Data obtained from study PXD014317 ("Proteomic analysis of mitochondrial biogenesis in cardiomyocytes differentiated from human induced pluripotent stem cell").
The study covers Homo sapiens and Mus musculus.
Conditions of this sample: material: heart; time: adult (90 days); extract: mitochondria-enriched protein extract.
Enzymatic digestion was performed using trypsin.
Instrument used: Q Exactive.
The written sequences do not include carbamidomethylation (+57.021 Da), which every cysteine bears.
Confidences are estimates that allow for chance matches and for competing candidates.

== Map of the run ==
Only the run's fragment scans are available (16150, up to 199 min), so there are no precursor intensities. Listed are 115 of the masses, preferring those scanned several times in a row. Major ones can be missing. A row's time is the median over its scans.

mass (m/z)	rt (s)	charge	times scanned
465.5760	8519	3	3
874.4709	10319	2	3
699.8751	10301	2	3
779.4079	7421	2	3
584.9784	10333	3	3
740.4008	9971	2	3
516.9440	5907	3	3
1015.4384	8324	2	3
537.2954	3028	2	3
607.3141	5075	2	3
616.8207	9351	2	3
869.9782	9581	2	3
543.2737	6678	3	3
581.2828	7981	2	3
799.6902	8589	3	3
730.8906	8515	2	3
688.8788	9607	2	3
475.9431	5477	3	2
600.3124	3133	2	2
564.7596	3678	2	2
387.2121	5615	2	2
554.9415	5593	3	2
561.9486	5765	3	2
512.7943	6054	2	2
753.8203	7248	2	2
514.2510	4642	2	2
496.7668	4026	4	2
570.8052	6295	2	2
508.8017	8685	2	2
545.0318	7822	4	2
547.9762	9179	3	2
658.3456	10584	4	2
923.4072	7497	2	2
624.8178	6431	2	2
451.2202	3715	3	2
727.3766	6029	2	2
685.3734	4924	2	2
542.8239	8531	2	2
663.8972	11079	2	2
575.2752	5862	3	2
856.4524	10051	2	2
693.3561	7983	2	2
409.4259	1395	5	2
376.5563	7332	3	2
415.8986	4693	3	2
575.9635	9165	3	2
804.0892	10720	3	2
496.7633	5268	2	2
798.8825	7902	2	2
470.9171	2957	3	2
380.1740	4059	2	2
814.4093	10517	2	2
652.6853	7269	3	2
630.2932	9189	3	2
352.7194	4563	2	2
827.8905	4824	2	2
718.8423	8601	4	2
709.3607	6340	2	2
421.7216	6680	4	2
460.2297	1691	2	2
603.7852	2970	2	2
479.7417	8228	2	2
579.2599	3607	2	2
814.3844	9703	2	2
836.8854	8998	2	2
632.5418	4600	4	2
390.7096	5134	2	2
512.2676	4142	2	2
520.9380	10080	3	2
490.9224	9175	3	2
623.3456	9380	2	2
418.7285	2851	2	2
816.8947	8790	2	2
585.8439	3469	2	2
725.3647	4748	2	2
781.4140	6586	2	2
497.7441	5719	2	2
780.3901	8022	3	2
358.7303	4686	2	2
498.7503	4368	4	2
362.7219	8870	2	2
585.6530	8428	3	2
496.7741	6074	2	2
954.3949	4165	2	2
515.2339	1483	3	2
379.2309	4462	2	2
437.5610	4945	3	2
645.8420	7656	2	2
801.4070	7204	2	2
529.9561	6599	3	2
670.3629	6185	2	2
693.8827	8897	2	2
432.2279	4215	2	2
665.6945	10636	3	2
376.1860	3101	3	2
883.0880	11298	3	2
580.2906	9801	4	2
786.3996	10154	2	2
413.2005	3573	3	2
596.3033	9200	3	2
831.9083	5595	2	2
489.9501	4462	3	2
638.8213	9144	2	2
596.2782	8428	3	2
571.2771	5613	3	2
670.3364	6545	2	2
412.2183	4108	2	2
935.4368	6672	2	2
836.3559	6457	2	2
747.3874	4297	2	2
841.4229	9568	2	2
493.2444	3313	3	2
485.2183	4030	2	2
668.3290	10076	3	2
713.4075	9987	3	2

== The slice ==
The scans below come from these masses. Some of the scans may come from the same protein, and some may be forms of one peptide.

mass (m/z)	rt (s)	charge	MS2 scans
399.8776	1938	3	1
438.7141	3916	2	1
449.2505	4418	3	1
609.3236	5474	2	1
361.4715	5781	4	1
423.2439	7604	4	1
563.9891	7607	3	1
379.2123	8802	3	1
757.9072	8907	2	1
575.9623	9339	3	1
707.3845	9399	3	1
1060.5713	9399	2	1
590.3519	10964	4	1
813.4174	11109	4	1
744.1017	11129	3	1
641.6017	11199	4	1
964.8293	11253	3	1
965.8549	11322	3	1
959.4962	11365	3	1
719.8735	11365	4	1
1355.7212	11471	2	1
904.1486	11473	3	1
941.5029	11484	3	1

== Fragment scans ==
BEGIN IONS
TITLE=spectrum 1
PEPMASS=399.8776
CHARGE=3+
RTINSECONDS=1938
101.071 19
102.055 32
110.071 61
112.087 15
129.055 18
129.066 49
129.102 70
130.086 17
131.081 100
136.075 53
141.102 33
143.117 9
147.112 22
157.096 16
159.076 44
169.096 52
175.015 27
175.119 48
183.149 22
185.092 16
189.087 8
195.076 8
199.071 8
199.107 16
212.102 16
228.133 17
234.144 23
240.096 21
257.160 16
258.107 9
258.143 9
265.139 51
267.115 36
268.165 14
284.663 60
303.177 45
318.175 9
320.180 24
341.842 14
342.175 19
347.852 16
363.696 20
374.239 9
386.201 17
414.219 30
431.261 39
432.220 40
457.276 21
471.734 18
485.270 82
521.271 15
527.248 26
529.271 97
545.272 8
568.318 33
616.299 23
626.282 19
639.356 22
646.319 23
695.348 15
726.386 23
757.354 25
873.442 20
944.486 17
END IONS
Possible identities:
* KAGEVPSPEAGR | 99%
Identified fragments: Imm-E at 102.06, Imm-R-NH3 at 112.09, y1 at 175.12, b4-NH3++ at 185.09, int(AGE-H2O) at 240.10, b3 at 257.16, int(AGE) at 258.11, y5++ at 265.14, y3 at 303.18, b4 at 386.20, y4 at 432.22, a5 at 457.28, b5 at 485.27, y5 at 529.27, y6 at 616.30, y7-H2O at 695.35

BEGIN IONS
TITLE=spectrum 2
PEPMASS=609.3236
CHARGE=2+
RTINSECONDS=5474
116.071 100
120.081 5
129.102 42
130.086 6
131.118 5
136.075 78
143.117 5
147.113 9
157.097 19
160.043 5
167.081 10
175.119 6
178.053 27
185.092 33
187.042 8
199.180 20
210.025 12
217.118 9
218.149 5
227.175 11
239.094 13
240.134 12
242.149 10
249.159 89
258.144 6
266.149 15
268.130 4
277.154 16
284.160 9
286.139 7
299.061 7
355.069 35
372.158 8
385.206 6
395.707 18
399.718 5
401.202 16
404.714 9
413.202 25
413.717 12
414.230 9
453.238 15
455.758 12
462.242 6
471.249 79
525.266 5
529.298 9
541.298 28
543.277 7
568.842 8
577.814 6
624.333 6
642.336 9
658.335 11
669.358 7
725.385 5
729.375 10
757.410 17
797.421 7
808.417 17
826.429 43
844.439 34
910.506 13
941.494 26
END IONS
Possible identities:
* LYPSVEKPSTP | 99%
Identified fragments: y1 at 116.07, Imm-Y at 136.08, int(PS-CO) at 157.10, int(PS-H2O) at 167.08, int(PS) at 185.09, y2 at 217.12, int(EK-H2O) at 240.13, a2 at 249.16, int(EK) at 258.14, int(PSV-H2O) at 266.15, b2 at 277.15, int(PSV) at 284.16, y3-H2O at 286.14, y4 at 401.20, int(PSVE) at 413.20, y8-H2O++ at 413.72, y9-H2O++ at 462.24, y9++ at 471.25, y5 at 529.30, int(PSVEK) at 541.30, b10-NH3++ at 543.28, y6 at 658.34, y7 at 757.41, y8-H2O at 826.43, y8 at 844.44, y9 at 941.49

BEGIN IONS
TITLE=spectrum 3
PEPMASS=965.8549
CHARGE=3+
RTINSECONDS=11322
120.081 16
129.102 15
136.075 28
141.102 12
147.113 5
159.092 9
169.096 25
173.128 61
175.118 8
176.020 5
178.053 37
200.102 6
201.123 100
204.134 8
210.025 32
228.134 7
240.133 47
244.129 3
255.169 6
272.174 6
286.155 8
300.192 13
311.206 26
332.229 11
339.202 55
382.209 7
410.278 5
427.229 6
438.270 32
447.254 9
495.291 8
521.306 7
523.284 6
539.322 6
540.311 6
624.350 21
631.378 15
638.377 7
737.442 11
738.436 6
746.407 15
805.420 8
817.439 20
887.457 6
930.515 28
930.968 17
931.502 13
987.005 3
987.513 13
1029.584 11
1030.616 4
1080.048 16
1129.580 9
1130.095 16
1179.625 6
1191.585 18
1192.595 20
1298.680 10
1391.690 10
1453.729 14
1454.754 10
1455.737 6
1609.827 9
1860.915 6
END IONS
Possible identities:
* SLVPAAVVWLSYGVSSSYVLADAIDKGK | 99%
Identified fragments: y1-H2O at 129.10, Imm-Y at 136.08, int(PA-CO) at 141.10, y1 at 147.11, Imm-W at 159.09, int(PA) at 169.10, a2 at 173.13, b2 at 201.12, y2 at 204.13, int(PAA) at 240.13, int(DK) at 244.13, int(VW) at 286.16, b3 at 300.19, y3 at 332.23, int(VPAA) at 339.20, int(PAAVV) at 438.27, y4 at 447.25, b6-H2O at 521.31, b6 at 539.32, int(PAAVVW) at 624.35, y6 at 631.38, b7 at 638.38, b8 at 737.44, y7 at 746.41, y16++ at 805.42, y8 at 817.44, y9 at 930.52, y19++ at 987.01, y10 at 1029.58, y20++ at 1080.05, y21++ at 1129.58, y25++ at 1298.68, y14 at 1453.73, y16 at 1609.83

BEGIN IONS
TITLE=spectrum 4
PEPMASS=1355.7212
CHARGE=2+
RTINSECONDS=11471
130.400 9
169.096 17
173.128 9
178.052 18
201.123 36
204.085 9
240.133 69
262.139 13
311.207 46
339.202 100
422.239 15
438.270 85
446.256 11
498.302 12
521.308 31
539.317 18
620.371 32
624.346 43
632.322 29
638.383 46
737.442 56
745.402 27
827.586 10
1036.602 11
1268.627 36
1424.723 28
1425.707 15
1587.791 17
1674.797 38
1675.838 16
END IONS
Relative to scan 3, this peptide measures about 185.12 Da lighter. The peaks in common include that scan's b2, b6, b7 and b8. Shifted by that mass: that scan's y4 to 262.14 (y2 here), y6 to 446.26 (y4 here), y8 to 632.32 (y6 here), y9 to 745.40 (y7 here), y14 to 1268.63 (y12 here).
Possible identities:
* SLVPAAVVWLSYGVSSSYVLADAIDK | 90%
Identified fragments: int(PA) at 169.10, a2 at 173.13, b2 at 201.12, int(PAA) at 240.13, y2 at 262.14, int(VPAA) at 339.20, int(PAAVV) at 438.27, y4 at 446.26, int(VVWL) at 498.30, b6-H2O at 521.31, b6 at 539.32, b7-H2O at 620.37, int(PAAVVW) at 624.35, y6 at 632.32, b7 at 638.38, b8 at 737.44, y7 at 745.40, b10 at 1036.60, y12 at 1268.63, y14 at 1424.72, y15 at 1587.79, y16 at 1674.80

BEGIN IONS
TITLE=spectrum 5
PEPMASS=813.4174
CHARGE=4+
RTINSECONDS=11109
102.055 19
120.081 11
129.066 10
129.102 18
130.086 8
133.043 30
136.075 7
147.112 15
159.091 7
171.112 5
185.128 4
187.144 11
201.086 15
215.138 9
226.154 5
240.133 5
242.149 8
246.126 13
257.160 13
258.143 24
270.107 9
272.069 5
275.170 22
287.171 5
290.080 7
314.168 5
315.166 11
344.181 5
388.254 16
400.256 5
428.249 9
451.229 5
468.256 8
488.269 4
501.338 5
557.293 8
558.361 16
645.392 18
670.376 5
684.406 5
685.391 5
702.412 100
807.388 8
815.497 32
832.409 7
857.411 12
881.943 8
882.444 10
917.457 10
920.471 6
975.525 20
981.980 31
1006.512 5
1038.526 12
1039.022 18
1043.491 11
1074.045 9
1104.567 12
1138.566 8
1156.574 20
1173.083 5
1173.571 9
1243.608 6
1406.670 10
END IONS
Possible identities:
* KPNQPYEWISYKEVAELAECIGSGLIQK | 99%
Identified fragments: Imm-E at 102.06, y1-H2O at 129.10, y1-NH3 at 130.09, Imm-C(cam) at 133.04, Imm-Y at 136.08, y1 at 147.11, Imm-W at 159.09, int(VA) at 171.11, int(LA) at 185.13, int(AE) at 201.09, b2 at 226.15, int(IQ) at 242.15, y2-H2O at 257.16, y2-NH3 at 258.14, int(EC-H2O) at 272.07, y2 at 275.17, int(EC) at 290.08, int(AEL) at 314.17, int(IGSG) at 315.17, y3 at 388.25, int(KEVA) at 428.25, b4-NH3 at 451.23, b4 at 468.26, y9++ at 488.27, y4 at 501.34, y5 at 558.36, y6 at 645.39, y7-H2O at 684.41, y7-NH3 at 685.39, y7 at 702.41, y8 at 815.50, b13++ at 832.41, b7 at 857.41, b14++ at 881.94, b14++ isotope at 882.44, b15++ at 917.46, y9 at 975.53, b16++ at 981.98, b17++ at 1038.53, b17++ isotope at 1039.02, b8 at 1043.49, b18++ at 1074.05, y10 at 1104.57, b19++ at 1138.57, b9 at 1156.57, b10 at 1243.61, b11 at 1406.67

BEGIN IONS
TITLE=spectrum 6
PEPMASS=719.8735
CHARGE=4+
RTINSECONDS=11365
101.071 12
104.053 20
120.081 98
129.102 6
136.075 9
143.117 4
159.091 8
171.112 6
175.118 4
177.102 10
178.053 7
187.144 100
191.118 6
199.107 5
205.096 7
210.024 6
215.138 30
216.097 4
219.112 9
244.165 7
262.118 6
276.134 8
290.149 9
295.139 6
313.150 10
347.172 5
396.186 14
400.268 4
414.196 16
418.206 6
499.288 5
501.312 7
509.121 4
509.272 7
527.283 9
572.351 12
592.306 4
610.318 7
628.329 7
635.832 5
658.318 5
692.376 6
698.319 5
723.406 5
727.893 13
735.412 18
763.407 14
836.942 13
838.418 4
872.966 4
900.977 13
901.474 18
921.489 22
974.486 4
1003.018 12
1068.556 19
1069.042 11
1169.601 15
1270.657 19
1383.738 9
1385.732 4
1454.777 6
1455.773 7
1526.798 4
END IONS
Possible identities:
* TLPTNTLMGFGAFAALTTFWYATRPK | 99%
Identified fragments: Imm-M at 104.05, Imm-F at 120.08, y1-H2O at 129.10, Imm-Y at 136.08, Imm-W at 159.09, int(PT-CO) at 171.11, int(GF-CO) at 177.10, a2 at 187.14, int(AF-CO) at 191.12, int(PT) at 199.11, int(GF) at 205.10, b2 at 215.14, int(TN) at 216.10, int(AF) at 219.11, y2 at 244.17, int(GFG) at 262.12, int(FGA) at 276.13, int(AFA) at 290.15, int(PTN-H2O) at 295.14, int(PTN) at 313.15, int(GAFA) at 347.17, y3 at 400.27, int(PTNT) at 414.20, a5 at 499.29, y4 at 501.31, y13+++ at 509.27, b5 at 527.28, y5 at 572.35, b6-H2O at 610.32, b6 at 628.33, y10++ at 635.83, int(PTNTLM) at 658.32, y11++ at 692.38, b7-H2O at 723.41, y12++ at 727.89, y6 at 735.41, y13++ at 763.41, y14++ at 836.94, y16++ at 900.98, y16++ isotope at 901.47, y7 at 921.49, y18++ at 1003.02, y8 at 1068.56, y9 at 1169.60, y10 at 1270.66, y11 at 1383.74, y12 at 1454.78, y12 isotope at 1455.77

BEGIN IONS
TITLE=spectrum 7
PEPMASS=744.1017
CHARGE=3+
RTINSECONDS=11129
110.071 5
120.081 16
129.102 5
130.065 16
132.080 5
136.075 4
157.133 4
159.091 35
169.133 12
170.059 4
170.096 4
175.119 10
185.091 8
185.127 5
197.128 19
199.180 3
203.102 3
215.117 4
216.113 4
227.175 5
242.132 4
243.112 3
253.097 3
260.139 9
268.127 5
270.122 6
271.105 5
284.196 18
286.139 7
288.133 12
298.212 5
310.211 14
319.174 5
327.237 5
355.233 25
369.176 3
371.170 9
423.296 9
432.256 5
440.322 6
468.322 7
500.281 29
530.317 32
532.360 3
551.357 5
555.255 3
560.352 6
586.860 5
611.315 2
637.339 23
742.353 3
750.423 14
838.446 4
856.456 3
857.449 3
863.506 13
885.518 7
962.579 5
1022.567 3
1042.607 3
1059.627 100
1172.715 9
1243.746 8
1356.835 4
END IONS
Possible identities:
* WTTTTLGLLAIPVIIHPIDR | 99%
Identified fragments: Imm-H at 110.07, int(LA-CO) at 157.13, Imm-W at 159.09, int(PV-CO) at 169.13, y1 at 175.12, int(TT-H2O) at 185.09, int(LA) at 185.13, int(PV) at 197.13, int(LL-CO) at 199.18, int(TT) at 203.10, int(LL) at 227.18, y4-NH3++ at 242.13, a2 at 260.14, b2-H2O at 270.12, int(LGL) at 284.20, b2 at 288.13, int(LLA) at 298.21, int(IPV) at 310.21, y5++ at 319.17, int(GLLA) at 355.23, b3-H2O at 371.17, int(IPVI) at 423.30, y7++ at 432.26, y4 at 500.28, y9++ at 530.32, int(PVIIH) at 560.35, y10++ at 586.86, y5 at 637.34, y6 at 750.42, b8-H2O at 856.46, y7 at 863.51, y8 at 962.58, y9-NH3 at 1042.61, y9 at 1059.63, y10 at 1172.72, y11 at 1243.75, y12 at 1356.84

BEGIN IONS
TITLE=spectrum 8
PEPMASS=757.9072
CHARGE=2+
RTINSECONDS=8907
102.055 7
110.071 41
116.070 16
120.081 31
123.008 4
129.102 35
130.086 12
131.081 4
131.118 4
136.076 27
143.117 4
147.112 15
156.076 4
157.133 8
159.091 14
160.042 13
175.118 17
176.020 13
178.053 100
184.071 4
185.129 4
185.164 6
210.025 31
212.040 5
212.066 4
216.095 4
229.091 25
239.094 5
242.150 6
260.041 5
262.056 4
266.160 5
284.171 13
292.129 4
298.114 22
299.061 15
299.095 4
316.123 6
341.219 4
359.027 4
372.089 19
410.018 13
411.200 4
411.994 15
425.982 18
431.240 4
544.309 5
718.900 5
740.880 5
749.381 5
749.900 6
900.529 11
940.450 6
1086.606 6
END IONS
Possible identities:
* NNSLWDKLIFHK | 99%
Identified fragments: Imm-H at 110.07, Imm-F at 120.08, y1-H2O at 129.10, y1-NH3 at 130.09, y1 at 147.11, Imm-W at 159.09, b2-NH3 at 212.07, b2 at 229.09, y2-H2O at 266.16, y2 at 284.17, b3-H2O at 298.11, b3-NH3 at 299.10, b3 at 316.12, b4-H2O at 411.20, y3 at 431.24, y7 at 900.53, y8 at 1086.61

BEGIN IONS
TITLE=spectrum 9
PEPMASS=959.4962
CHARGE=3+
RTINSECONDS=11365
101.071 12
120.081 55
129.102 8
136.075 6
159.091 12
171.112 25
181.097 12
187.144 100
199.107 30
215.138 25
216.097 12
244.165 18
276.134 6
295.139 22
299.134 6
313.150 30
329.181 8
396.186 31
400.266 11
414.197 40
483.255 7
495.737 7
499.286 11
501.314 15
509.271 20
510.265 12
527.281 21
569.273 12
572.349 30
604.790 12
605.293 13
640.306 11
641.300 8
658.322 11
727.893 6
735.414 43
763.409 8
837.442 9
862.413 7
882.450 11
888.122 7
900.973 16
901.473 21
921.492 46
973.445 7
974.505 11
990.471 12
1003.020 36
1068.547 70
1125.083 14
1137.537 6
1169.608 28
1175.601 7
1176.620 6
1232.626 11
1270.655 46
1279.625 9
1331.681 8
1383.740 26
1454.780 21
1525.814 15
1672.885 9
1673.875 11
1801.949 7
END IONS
Same neutral mass as scan 6, in a different charge state and at about the same time. Shared peaks include scan 6's y9, y10, y11, y12, y12++, y13++, y16++ and y18++.
Possible identities:
* TLPTNTLMGFGAFAALTTFWYATRPK | 99%
Identified fragments: Imm-F at 120.08, y1-H2O at 129.10, Imm-Y at 136.08, Imm-W at 159.09, int(PT-CO) at 171.11, int(PT-H2O) at 181.10, a2 at 187.14, int(PT) at 199.11, b2 at 215.14, int(TN) at 216.10, y2 at 244.17, int(FGA) at 276.13, int(PTN-H2O) at 295.14, int(PTN) at 313.15, int(NTL) at 329.18, y3 at 400.27, int(PTNT) at 414.20, a5 at 499.29, y4 at 501.31, b5-H2O at 509.27, b5 at 527.28, y5 at 572.35, int(PTNTLM) at 658.32, y12++ at 727.89, y6 at 735.41, y13++ at 763.41, y24+++ at 888.12, y16++ at 900.97, y16++ isotope at 901.47, y7 at 921.49, y17++ at 974.51, y18++ at 1003.02, y20++ at 1125.08, y9 at 1169.61, y21++ at 1175.60, y22++ at 1232.63, y10 at 1270.66, y24++ at 1331.68, y11 at 1383.74, y12 at 1454.78, y13 at 1525.81, y14 at 1672.89, y14 isotope at 1673.88

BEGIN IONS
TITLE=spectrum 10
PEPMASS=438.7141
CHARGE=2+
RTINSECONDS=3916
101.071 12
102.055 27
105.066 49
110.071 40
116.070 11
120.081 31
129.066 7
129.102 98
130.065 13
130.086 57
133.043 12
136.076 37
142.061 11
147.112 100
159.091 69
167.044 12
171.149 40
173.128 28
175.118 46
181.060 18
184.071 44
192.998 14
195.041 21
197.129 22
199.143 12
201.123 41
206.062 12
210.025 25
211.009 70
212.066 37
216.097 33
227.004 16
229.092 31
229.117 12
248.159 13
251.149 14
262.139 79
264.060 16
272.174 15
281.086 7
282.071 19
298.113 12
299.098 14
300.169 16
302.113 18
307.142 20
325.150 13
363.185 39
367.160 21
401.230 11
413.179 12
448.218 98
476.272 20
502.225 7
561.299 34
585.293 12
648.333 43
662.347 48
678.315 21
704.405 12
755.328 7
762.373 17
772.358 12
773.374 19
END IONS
Relative to scan 8, the neutral mass is about 638.39 Da lighter. Shared peaks include scan 8's b2 and y1. Shifted by that mass: that scan's y7 to 262.14 (y2 here), y8 to 448.22 (y3 here).
Possible identities:
* NNSLWDK | 99%
Identified fragments: y1-H2O at 129.10, y1-NH3 at 130.09, y1 at 147.11, Imm-W at 159.09, b2-NH3 at 212.07, b2 at 229.09, y2 at 262.14, b3-H2O at 298.11, b3-NH3 at 299.10, y3 at 448.22, int(SLWD) at 502.23, y4 at 561.30, y5 at 648.33, y6 at 762.37

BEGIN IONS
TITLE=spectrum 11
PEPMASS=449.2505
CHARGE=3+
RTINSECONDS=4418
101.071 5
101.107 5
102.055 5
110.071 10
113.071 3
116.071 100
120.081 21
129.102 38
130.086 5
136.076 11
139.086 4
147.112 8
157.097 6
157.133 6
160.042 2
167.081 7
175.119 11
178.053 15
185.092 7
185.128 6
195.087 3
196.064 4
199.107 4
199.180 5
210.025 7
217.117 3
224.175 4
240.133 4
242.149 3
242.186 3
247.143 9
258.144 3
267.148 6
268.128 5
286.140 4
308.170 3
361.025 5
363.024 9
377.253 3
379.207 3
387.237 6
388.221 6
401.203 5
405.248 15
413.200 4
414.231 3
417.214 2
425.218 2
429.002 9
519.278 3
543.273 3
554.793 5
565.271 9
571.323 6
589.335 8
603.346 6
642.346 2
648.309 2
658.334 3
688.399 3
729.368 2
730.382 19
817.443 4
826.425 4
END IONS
Against scan 2, this peptide measures about 128.10 Da heavier. The peaks in common include scan 2's y1, y2, y4 and y6. Moved by the same mass: scan 2's b2 to 405.25 (b3 here).
Possible identities:
* KLYPSVEKPSTP | 99%
Identified fragments: a1 at 101.11, Imm-E at 102.06, y1 at 116.07, Imm-Y at 136.08, int(PS-CO) at 157.10, int(PS-H2O) at 167.08, int(PS) at 185.09, y2-H2O at 199.11, y2 at 217.12, b2-H2O at 224.18, int(EK-H2O) at 240.13, b2 at 242.19, int(EK) at 258.14, y3-H2O at 286.14, a3 at 377.25, y7++ at 379.21, b3-H2O at 387.24, b3-NH3 at 388.22, y4 at 401.20, b3 at 405.25, int(PSVE) at 413.20, int(KPST) at 414.23, b5-H2O at 571.32, b5 at 589.34, y6 at 658.33, b6 at 688.40, b7 at 817.44, y8-H2O at 826.43

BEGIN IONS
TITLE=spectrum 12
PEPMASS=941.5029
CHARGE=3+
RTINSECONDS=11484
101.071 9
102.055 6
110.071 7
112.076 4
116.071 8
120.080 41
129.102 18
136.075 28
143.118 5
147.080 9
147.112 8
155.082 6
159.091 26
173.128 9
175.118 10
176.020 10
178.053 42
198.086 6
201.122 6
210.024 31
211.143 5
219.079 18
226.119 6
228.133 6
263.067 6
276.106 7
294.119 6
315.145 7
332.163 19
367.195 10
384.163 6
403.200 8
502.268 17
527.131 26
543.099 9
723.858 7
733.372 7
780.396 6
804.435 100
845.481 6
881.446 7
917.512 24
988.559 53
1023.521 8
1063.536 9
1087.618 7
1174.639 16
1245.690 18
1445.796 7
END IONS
Possible identities:
* M(+15.99)ALAVVDTFVWQSLASVAIPGFTINR | 99%
Identified fragments: Imm-Q at 101.07, Imm-F at 120.08, b2-CH4SO at 155.08, Imm-W at 159.09, int(SL-CO) at 173.13, y1 at 175.12, int(SL) at 201.12, int(IP) at 211.14, b2 at 219.08, int(IN) at 228.13, int(WQ) at 315.15, b3 at 332.16, b4 at 403.20, b5 at 502.27, y7 at 804.44, y8 at 917.51, y9 at 988.56, y10 at 1087.62, y12 at 1245.69, y14 at 1445.80

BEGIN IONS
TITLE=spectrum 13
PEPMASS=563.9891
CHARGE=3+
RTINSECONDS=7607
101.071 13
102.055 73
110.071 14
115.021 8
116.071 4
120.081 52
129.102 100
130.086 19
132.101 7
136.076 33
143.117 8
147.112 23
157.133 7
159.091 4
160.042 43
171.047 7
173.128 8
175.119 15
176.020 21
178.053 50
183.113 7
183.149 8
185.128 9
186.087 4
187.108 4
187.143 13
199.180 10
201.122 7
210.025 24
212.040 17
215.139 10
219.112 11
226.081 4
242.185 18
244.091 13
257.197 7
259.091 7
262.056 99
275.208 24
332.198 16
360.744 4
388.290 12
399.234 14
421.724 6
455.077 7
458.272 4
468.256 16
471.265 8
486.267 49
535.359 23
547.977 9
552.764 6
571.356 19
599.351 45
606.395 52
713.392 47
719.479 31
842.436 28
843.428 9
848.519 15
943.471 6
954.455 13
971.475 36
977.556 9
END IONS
Possible identities:
* RIESLNEEIAFLKK | 99%
Identified fragments: Imm-E at 102.06, Imm-F at 120.08, y1-H2O at 129.10, y1-NH3 at 130.09, y1 at 147.11, y2-H2O at 257.20, y2 at 275.21, int(IAF) at 332.20, y3 at 388.29, b3 at 399.23, b7++ at 421.72, a4 at 458.27, b4-H2O at 468.26, b4 at 486.27, y4 at 535.36, a5 at 571.36, b5 at 599.35, y5 at 606.40, b6 at 713.39, y6 at 719.48, b7 at 842.44, y7 at 848.52, b8-NH3 at 954.46, b8 at 971.48, y8 at 977.56

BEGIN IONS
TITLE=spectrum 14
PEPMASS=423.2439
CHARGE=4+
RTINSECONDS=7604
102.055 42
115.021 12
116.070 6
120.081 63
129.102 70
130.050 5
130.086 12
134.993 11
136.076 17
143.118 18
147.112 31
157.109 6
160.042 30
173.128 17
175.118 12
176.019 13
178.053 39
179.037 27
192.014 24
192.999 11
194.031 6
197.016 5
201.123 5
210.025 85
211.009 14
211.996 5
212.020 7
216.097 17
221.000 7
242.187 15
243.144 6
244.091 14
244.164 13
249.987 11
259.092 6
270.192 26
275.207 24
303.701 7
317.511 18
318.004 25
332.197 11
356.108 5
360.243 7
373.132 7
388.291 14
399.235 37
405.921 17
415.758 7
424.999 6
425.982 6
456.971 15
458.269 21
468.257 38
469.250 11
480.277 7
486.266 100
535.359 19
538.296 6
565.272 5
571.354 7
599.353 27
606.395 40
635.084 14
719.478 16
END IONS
Same neutral mass as scan 13, at another charge and at about the same time. Recurring here: scan 13's b4, b5, y1, y2, y3, y4, y5 and y6.
Possible identities:
* RIESLNEEIAFLKK | 99%
Identified fragments: Imm-E at 102.06, Imm-F at 120.08, y1-H2O at 129.10, y1-NH3 at 130.09, y1 at 147.11, b2 at 270.19, y2 at 275.21, y5++ at 303.70, int(IAF) at 332.20, y6++ at 360.24, int(NEE) at 373.13, y3 at 388.29, b3 at 399.24, y7-H2O++ at 415.76, a4 at 458.27, b4-H2O at 468.26, y8-H2O++ at 480.28, b4 at 486.27, y4 at 535.36, a5 at 571.35, b5 at 599.35, y5 at 606.40, y6 at 719.48

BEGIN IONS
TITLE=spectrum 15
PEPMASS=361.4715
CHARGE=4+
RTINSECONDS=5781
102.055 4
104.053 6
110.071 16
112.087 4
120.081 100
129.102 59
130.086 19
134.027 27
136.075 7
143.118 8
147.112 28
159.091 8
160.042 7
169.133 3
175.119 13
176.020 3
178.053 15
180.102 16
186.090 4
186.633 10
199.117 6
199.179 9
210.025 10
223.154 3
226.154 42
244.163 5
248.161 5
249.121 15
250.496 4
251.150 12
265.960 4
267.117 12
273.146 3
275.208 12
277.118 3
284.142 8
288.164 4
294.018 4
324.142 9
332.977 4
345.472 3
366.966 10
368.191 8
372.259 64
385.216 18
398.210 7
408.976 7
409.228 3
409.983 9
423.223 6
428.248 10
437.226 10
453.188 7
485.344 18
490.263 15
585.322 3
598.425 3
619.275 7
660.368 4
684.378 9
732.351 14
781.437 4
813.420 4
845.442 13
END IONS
Possible identities:
* LM(+15.99)DKVELLLPKK | 99%
Identified fragments: Imm-E at 102.06, Imm-M at 104.05, y1-H2O at 129.10, y1-NH3 at 130.09, y1 at 147.11, y3++ at 186.63, y2 at 275.21, prec-CH4SO++++ at 345.47, y3 at 372.26, b7++ at 423.22, y4 at 485.34, y5 at 598.43, b6 at 732.35, b7 at 845.44

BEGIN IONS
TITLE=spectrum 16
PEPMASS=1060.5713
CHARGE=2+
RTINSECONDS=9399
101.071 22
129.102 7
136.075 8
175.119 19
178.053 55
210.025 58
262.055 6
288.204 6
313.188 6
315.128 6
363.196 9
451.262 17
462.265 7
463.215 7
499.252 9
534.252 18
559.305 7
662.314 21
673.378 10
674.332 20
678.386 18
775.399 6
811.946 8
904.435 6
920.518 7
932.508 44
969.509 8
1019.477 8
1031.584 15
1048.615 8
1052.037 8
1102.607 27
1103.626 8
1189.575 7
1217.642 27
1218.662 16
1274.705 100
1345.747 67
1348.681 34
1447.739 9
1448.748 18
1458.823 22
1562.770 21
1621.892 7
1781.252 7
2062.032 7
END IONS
Possible identities:
* LAQGEYIAPEKIENIYLR | 99%
Identified fragments: Imm-Q at 101.07, Imm-Y at 136.08, y1 at 175.12, y2 at 288.20, b3 at 313.19, int(QGE) at 315.13, y3 at 451.26, int(GEYI) at 463.22, b5 at 499.25, b6 at 662.31, y11++ at 673.38, y5 at 678.39, b7 at 775.40, y7 at 920.52, y8-NH3 at 1031.58, y8 at 1048.62, y10 at 1274.71, y11 at 1345.75, y12 at 1458.82, y13 at 1621.89
Likely also present: KTESIDVMDAVGSNIVVSTR (2+), giving y3 at 363.20, y4 at 462.27, b5 at 559.31, b6 at 674.33, b9 at 1019.48, b11 at 1189.58, y12 at 1217.64, y13 at 1348.68

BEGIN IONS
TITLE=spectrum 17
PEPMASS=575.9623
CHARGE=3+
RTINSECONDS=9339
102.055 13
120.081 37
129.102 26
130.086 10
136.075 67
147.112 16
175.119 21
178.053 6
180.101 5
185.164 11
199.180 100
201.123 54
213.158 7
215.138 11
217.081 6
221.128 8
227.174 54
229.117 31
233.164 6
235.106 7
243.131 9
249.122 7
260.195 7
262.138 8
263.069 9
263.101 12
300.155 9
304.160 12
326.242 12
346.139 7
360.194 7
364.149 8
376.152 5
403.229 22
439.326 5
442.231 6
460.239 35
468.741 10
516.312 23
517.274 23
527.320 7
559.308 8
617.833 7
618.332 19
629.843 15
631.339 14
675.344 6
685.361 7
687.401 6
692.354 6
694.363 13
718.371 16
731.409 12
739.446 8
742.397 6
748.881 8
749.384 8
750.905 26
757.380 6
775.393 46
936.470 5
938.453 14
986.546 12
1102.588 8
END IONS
Possible identities:
* IIVIM(+15.99)DSYGSDLVER | 99%
Identified fragments: Imm-E at 102.06, Imm-Y at 136.08, y1 at 175.12, int(IV-CO) at 185.16, a2 at 199.18, int(DL-CO) at 201.12, int(IV) at 213.16, b2 at 227.17, int(DL) at 229.12, int(M(+15.99)D) at 263.07, y2 at 304.16, b3 at 326.24, int(VIM(+15.99)) at 360.19, int(IM(+15.99)D) at 376.15, y3 at 403.23, b4 at 439.33, y4 at 516.31, y5 at 631.34, y6 at 718.37, y7-H2O at 757.38, y7 at 775.39, y8 at 938.45

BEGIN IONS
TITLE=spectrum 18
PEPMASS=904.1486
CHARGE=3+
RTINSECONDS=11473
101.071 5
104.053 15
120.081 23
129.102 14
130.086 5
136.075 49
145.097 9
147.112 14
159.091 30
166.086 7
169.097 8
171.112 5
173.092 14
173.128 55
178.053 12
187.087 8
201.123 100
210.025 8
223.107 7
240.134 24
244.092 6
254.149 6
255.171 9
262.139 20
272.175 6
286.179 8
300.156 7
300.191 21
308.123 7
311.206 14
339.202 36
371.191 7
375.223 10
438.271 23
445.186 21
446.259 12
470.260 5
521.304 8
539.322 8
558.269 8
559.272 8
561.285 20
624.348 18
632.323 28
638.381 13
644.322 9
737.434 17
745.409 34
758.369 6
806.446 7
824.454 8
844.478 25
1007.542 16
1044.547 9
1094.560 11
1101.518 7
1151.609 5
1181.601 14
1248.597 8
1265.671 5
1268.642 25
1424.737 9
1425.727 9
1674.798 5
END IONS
The same neutral mass as scan 4, at another charge and at about the same time. The peaks in common include scan 4's b7, y2, y4, y6, y7, y12, y14 and y16.
Possible identities:
* SLVPAAVVWLSYGVSSSYVLADAIDK | 98%
Identified fragments: y1-H2O at 129.10, y1-NH3 at 130.09, Imm-Y at 136.08, y1 at 147.11, Imm-W at 159.09, int(PA) at 169.10, int(AV) at 171.11, a2 at 173.13, b2 at 201.12, int(PAA) at 240.13, y2 at 262.14, int(LAD) at 300.16, b3 at 300.19, int(SYG) at 308.12, int(VPAA) at 339.20, int(LADA) at 371.19, y3 at 375.22, int(PAAVV) at 438.27, y4 at 446.26, b6-H2O at 521.30, b6 at 539.32, y5 at 561.29, int(PAAVVW) at 624.35, y6 at 632.32, b7 at 638.38, y7 at 745.41, y8 at 844.48, y9 at 1007.54, y10 at 1094.56, y11 at 1181.60, y12 at 1268.64, y14 at 1424.74, y16 at 1674.80

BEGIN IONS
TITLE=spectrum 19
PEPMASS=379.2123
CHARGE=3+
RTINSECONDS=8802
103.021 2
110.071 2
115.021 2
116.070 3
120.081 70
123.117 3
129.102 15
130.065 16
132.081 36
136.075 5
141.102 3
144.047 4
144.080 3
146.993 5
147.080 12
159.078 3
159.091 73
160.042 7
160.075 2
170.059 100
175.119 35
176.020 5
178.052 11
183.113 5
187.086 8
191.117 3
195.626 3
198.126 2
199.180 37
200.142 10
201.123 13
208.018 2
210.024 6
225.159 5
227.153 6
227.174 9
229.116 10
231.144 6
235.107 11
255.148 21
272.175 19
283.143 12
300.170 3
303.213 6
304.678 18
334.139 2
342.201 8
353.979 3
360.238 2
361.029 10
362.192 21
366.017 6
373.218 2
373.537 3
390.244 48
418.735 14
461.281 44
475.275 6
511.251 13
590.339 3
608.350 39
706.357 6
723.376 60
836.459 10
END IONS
Possible identities:
* WLLDFASKR | 99%
Identified fragments: Imm-F at 120.08, Imm-W at 159.09, y1 at 175.12, y3++ at 195.63, int(LL-CO) at 199.18, int(LD-CO) at 201.12, int(LL) at 227.17, int(LD) at 229.12, y4++ at 231.14, a2 at 272.18, b2 at 300.17, y2 at 303.21, y5++ at 304.68, int(DFA) at 334.14, int(LLD) at 342.20, y6++ at 362.19, y3-NH3 at 373.22, prec-NH3+++ at 373.54, y3 at 390.24, y7++ at 418.74, y4 at 461.28, y8++ at 475.28, y5-H2O at 590.34, y5 at 608.35, y6 at 723.38, y7 at 836.46

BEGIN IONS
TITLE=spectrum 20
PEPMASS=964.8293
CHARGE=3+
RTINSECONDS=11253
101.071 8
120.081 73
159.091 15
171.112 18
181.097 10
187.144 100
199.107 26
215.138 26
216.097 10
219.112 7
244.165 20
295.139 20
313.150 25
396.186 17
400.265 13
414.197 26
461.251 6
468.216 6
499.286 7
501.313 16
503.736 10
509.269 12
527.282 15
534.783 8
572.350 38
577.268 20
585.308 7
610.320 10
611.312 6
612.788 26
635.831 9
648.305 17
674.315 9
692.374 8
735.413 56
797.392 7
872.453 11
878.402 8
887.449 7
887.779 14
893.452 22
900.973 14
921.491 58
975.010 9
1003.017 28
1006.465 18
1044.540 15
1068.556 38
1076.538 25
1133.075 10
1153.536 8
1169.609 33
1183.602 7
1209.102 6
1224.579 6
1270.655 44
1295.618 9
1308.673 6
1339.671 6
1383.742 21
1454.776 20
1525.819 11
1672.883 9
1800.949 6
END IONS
Against scan 9, this peptide measures about 16.00 Da heavier. Shared peaks include that scan's y9, y10, y11, y12, y13, y14, y16++ and y18++. Moved by the same mass, divided by the ion's charge: scan 9's y20++ to 1133.08, y21++ to 1183.60, y24++ to 1339.67, y24+++ to 893.45.
Possible identities:
* TLPTNTLM(+15.99)GFGAFAALTTFWYATRPK | 99%
Identified fragments: Imm-F at 120.08, Imm-W at 159.09, int(PT-CO) at 171.11, int(PT-H2O) at 181.10, a2 at 187.14, int(PT) at 199.11, b2 at 215.14, int(TN) at 216.10, int(AF) at 219.11, y2 at 244.17, int(PTN-H2O) at 295.14, int(PTN) at 313.15, y3 at 400.27, int(PTNT) at 414.20, y7++ at 461.25, a5 at 499.29, y4 at 501.31, b5-H2O at 509.27, b5 at 527.28, y8++ at 534.78, y5 at 572.35, y9++ at 585.31, b6-H2O at 610.32, y10++ at 635.83, int(PTNTLM(+15.99)) at 674.32, y11++ at 692.37, y6 at 735.41, y24+++ at 893.45, y16++ at 900.97, y7 at 921.49, y18++ at 1003.02, y19-CH4SO++ at 1044.54, y8 at 1068.56, y19++ at 1076.54, y20++ at 1133.08, y9 at 1169.61, y21++ at 1183.60, y10 at 1270.66, y24++ at 1339.67, y11 at 1383.74, y12 at 1454.78, y13 at 1525.82, y14 at 1672.88, y16 at 1800.95

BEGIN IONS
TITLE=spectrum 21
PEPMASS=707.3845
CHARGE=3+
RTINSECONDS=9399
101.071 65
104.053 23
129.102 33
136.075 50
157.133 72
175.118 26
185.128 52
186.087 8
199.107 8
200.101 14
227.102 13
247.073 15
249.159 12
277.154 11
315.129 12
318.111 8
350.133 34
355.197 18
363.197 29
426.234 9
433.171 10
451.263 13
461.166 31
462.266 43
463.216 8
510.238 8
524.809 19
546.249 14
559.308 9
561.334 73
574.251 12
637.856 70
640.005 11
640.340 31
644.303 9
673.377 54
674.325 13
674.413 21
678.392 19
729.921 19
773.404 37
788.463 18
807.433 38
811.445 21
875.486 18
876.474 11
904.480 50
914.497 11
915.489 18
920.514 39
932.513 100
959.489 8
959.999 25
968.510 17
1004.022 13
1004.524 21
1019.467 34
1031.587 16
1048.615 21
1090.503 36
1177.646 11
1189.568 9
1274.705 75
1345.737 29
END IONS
The same neutral mass as scan 16, at another charge and at about the same time. Recurring here: scan 16's y1, y3, y5, y7, y8, y10, y11 and y11++.
Possible identities:
* LAQGEYIAPEKIENIYLR | 99%
Identified fragments: Imm-Q at 101.07, Imm-Y at 136.08, a2 at 157.13, y1 at 175.12, b2 at 185.13, int(QG) at 186.09, int(PE-CO) at 199.11, int(AQ) at 200.10, int(PE) at 227.10, int(YI-CO) at 249.16, int(YI) at 277.15, int(QGE) at 315.13, int(GEY) at 350.13, int(PEK) at 355.20, int(APEK) at 426.23, y3 at 451.26, int(GEYI) at 463.22, y8++ at 524.81, y10++ at 637.86, b6-H2O at 644.30, y11++ at 673.38, y5 at 678.39, y12++ at 729.92, y6 at 807.43, y13++ at 811.45, y15++ at 904.48, y7 at 920.51, y16-H2O++ at 959.49, y16-NH3++ at 960.00, y16++ at 968.51, y17++ at 1004.02, y17++ isotope at 1004.52, y8-NH3 at 1031.59, y8 at 1048.62, y9 at 1177.65, y10 at 1274.71, y11 at 1345.74
Likely also present: KTESIDVMDAVGSNIVVSTR (3+), giving y3 at 363.20, y4 at 462.27, b5 at 559.31, y5 at 561.33, y6 at 674.41, b7 at 773.40, y7 at 788.46, y8 at 875.49, y9 at 932.51, b9 at 1019.47, b10 at 1090.50, b11 at 1189.57

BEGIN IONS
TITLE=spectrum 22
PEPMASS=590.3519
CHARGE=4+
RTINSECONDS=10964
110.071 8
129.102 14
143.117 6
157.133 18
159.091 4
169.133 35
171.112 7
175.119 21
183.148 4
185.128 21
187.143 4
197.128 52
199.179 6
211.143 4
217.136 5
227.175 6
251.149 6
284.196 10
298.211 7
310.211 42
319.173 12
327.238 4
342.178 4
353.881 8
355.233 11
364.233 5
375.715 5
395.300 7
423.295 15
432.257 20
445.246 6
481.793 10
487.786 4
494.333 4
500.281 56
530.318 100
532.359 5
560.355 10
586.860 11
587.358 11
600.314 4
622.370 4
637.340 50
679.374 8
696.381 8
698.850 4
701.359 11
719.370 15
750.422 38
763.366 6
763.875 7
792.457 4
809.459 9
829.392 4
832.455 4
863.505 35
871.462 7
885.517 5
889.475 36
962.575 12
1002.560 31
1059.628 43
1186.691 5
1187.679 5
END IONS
Compared with scan 7, this peptide measures about 128.10 Da heavier. Recurring here: that scan's y5++, y6, y7, y7++, y8, y9, y9++ and y10++.
Possible identities:
* KWTTTTLGLLAIPVIIHPIDR | 99%
Identified fragments: Imm-H at 110.07, int(LG-CO) at 143.12, int(LA-CO) at 157.13, Imm-W at 159.09, int(PV-CO) at 169.13, int(LG) at 171.11, y1 at 175.12, int(IP-CO) at 183.15, int(LA) at 185.13, int(PV) at 197.13, int(LL-CO) at 199.18, int(IP) at 211.14, int(LL) at 227.18, int(IH) at 251.15, int(LGL) at 284.20, int(LLA) at 298.21, int(IPV) at 310.21, y5++ at 319.17, y9+++ at 353.88, int(GLLA) at 355.23, int(IIH) at 364.23, y6++ at 375.72, int(IPVI) at 423.30, y7++ at 432.26, b8++ at 445.25, y8++ at 481.79, y4 at 500.28, y9++ at 530.32, int(PVIIH) at 560.36, y10++ at 586.86, y10++ isotope at 587.36, b5-H2O at 600.31, y5 at 637.34, b6-H2O at 701.36, b6 at 719.37, y6 at 750.42, b7 at 832.46, y7 at 863.51, b8-H2O at 871.46, b8 at 889.48, y8 at 962.58, b9 at 1002.56, y9 at 1059.63
Likely also present: VHIAGAFIVALGVAAAYK (3+), giving y7 at 679.37, b7 at 696.38, y8 at 792.46, b8 at 809.46

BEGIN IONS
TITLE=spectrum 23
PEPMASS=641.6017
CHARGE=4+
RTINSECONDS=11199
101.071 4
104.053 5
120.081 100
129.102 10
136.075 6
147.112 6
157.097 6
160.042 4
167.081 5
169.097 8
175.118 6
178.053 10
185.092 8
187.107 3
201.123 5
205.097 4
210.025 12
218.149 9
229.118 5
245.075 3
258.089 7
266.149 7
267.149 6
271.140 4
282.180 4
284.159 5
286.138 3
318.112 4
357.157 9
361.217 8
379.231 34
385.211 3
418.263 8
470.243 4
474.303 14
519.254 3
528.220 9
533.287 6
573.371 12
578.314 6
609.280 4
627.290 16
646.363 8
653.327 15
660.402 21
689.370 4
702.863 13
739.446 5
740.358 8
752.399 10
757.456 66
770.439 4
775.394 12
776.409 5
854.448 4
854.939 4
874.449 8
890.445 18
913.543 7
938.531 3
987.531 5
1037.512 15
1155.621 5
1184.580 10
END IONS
Possible identities:
* KKDLFQDLMADVVFGVPSVIVSR | 99%
Identified fragments: Imm-Q at 101.07, Imm-M at 104.05, Imm-F at 120.08, b2++ at 129.10, int(GV) at 157.10, int(PS-H2O) at 167.08, int(SV-H2O) at 169.10, y1 at 175.12, int(PS) at 185.09, int(SV) at 187.11, int(DL-CO) at 201.12, int(FG) at 205.10, int(DL) at 229.12, int(VPS-H2O) at 266.15, int(VPS) at 284.16, int(ADV) at 286.14, int(MAD) at 318.11, y3 at 361.22, y7++ at 379.23, y4 at 474.30, y5 at 573.37, b11++ at 653.33, y6 at 660.40, b12++ at 702.86, y7-H2O at 739.45, b13++ at 752.40, y7 at 757.46, b15++ at 854.45, y9 at 913.54
Likely also present: QAAPCVLFFDELDSIAK (3+), giving y1 at 147.11, y2 at 218.15, b3 at 271.14, y4 at 418.26, b5 at 528.22, b6 at 627.29, y8 at 890.45, y9 at 1037.51, y10 at 1184.58

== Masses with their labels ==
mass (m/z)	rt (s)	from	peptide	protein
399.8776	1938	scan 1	KAGEVPSPEAGR	Mtfp1
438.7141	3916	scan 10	NNSLWDK	Acsl1
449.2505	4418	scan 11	KLYPSVEKPSTP	Mtfp1
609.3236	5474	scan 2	LYPSVEKPSTP	Mtfp1
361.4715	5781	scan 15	LM(+15.99)DKVELLLPKK	Mpc2
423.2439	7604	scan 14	RIESLNEEIAFLKK	Des
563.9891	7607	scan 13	RIESLNEEIAFLKK	Des
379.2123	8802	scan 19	WLLDFASKR	Acsl1
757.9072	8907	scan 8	NNSLWDKLIFHK	Acsl1
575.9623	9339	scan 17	IIVIM(+15.99)DSYGSDLVER	Acsl1
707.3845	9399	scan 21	LAQGEYIAPEKIENIYLR	Acsl1
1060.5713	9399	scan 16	LAQGEYIAPEKIENIYLR	Acsl1
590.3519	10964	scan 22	KWTTTTLGLLAIPVIIHPIDR	Mtfp1
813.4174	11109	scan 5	KPNQPYEWISYKEVAELAECIGSGLIQK	Acsl1
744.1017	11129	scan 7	WTTTTLGLLAIPVIIHPIDR	Mtfp1
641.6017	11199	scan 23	KKDLFQDLMADVVFGVPSVIVSR	Ces1d
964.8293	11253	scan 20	TLPTNTLM(+15.99)GFGAFAALTTFWYATRPK	Acsl1
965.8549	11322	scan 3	SLVPAAVVWLSYGVSSSYVLADAIDKGK	Mtfp1
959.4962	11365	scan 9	TLPTNTLMGFGAFAALTTFWYATRPK	Acsl1
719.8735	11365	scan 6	TLPTNTLMGFGAFAALTTFWYATRPK	Acsl1
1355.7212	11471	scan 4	SLVPAAVVWLSYGVSSSYVLADAIDK	Mtfp1
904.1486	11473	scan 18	SLVPAAVVWLSYGVSSSYVLADAIDK	Mtfp1
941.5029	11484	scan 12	M(+15.99)ALAVVDTFVWQSLASVAIPGFTINR	Mtfp1

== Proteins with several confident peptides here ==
- Scans 1, 2, 3, 4, 7, 11, 12, 18 and 22: 8 peptides of Mitochondrial fission process protein 1 (Mtfp1, Q9CRB8). These scans cover residues 34-73, 77-102, 123-143 and 155-166 of its 166 residues.
- Scans 5, 6, 8, 9, 10, 16, 17, 19, 20 and 21: 7 peptides of Long-chain-fatty-acid--CoA ligase 1 (Acsl1, P41216). These scans cover residues 24-49, 114-141, 224-238, 389-397, 409-420 and 563-580 of its 699 residues.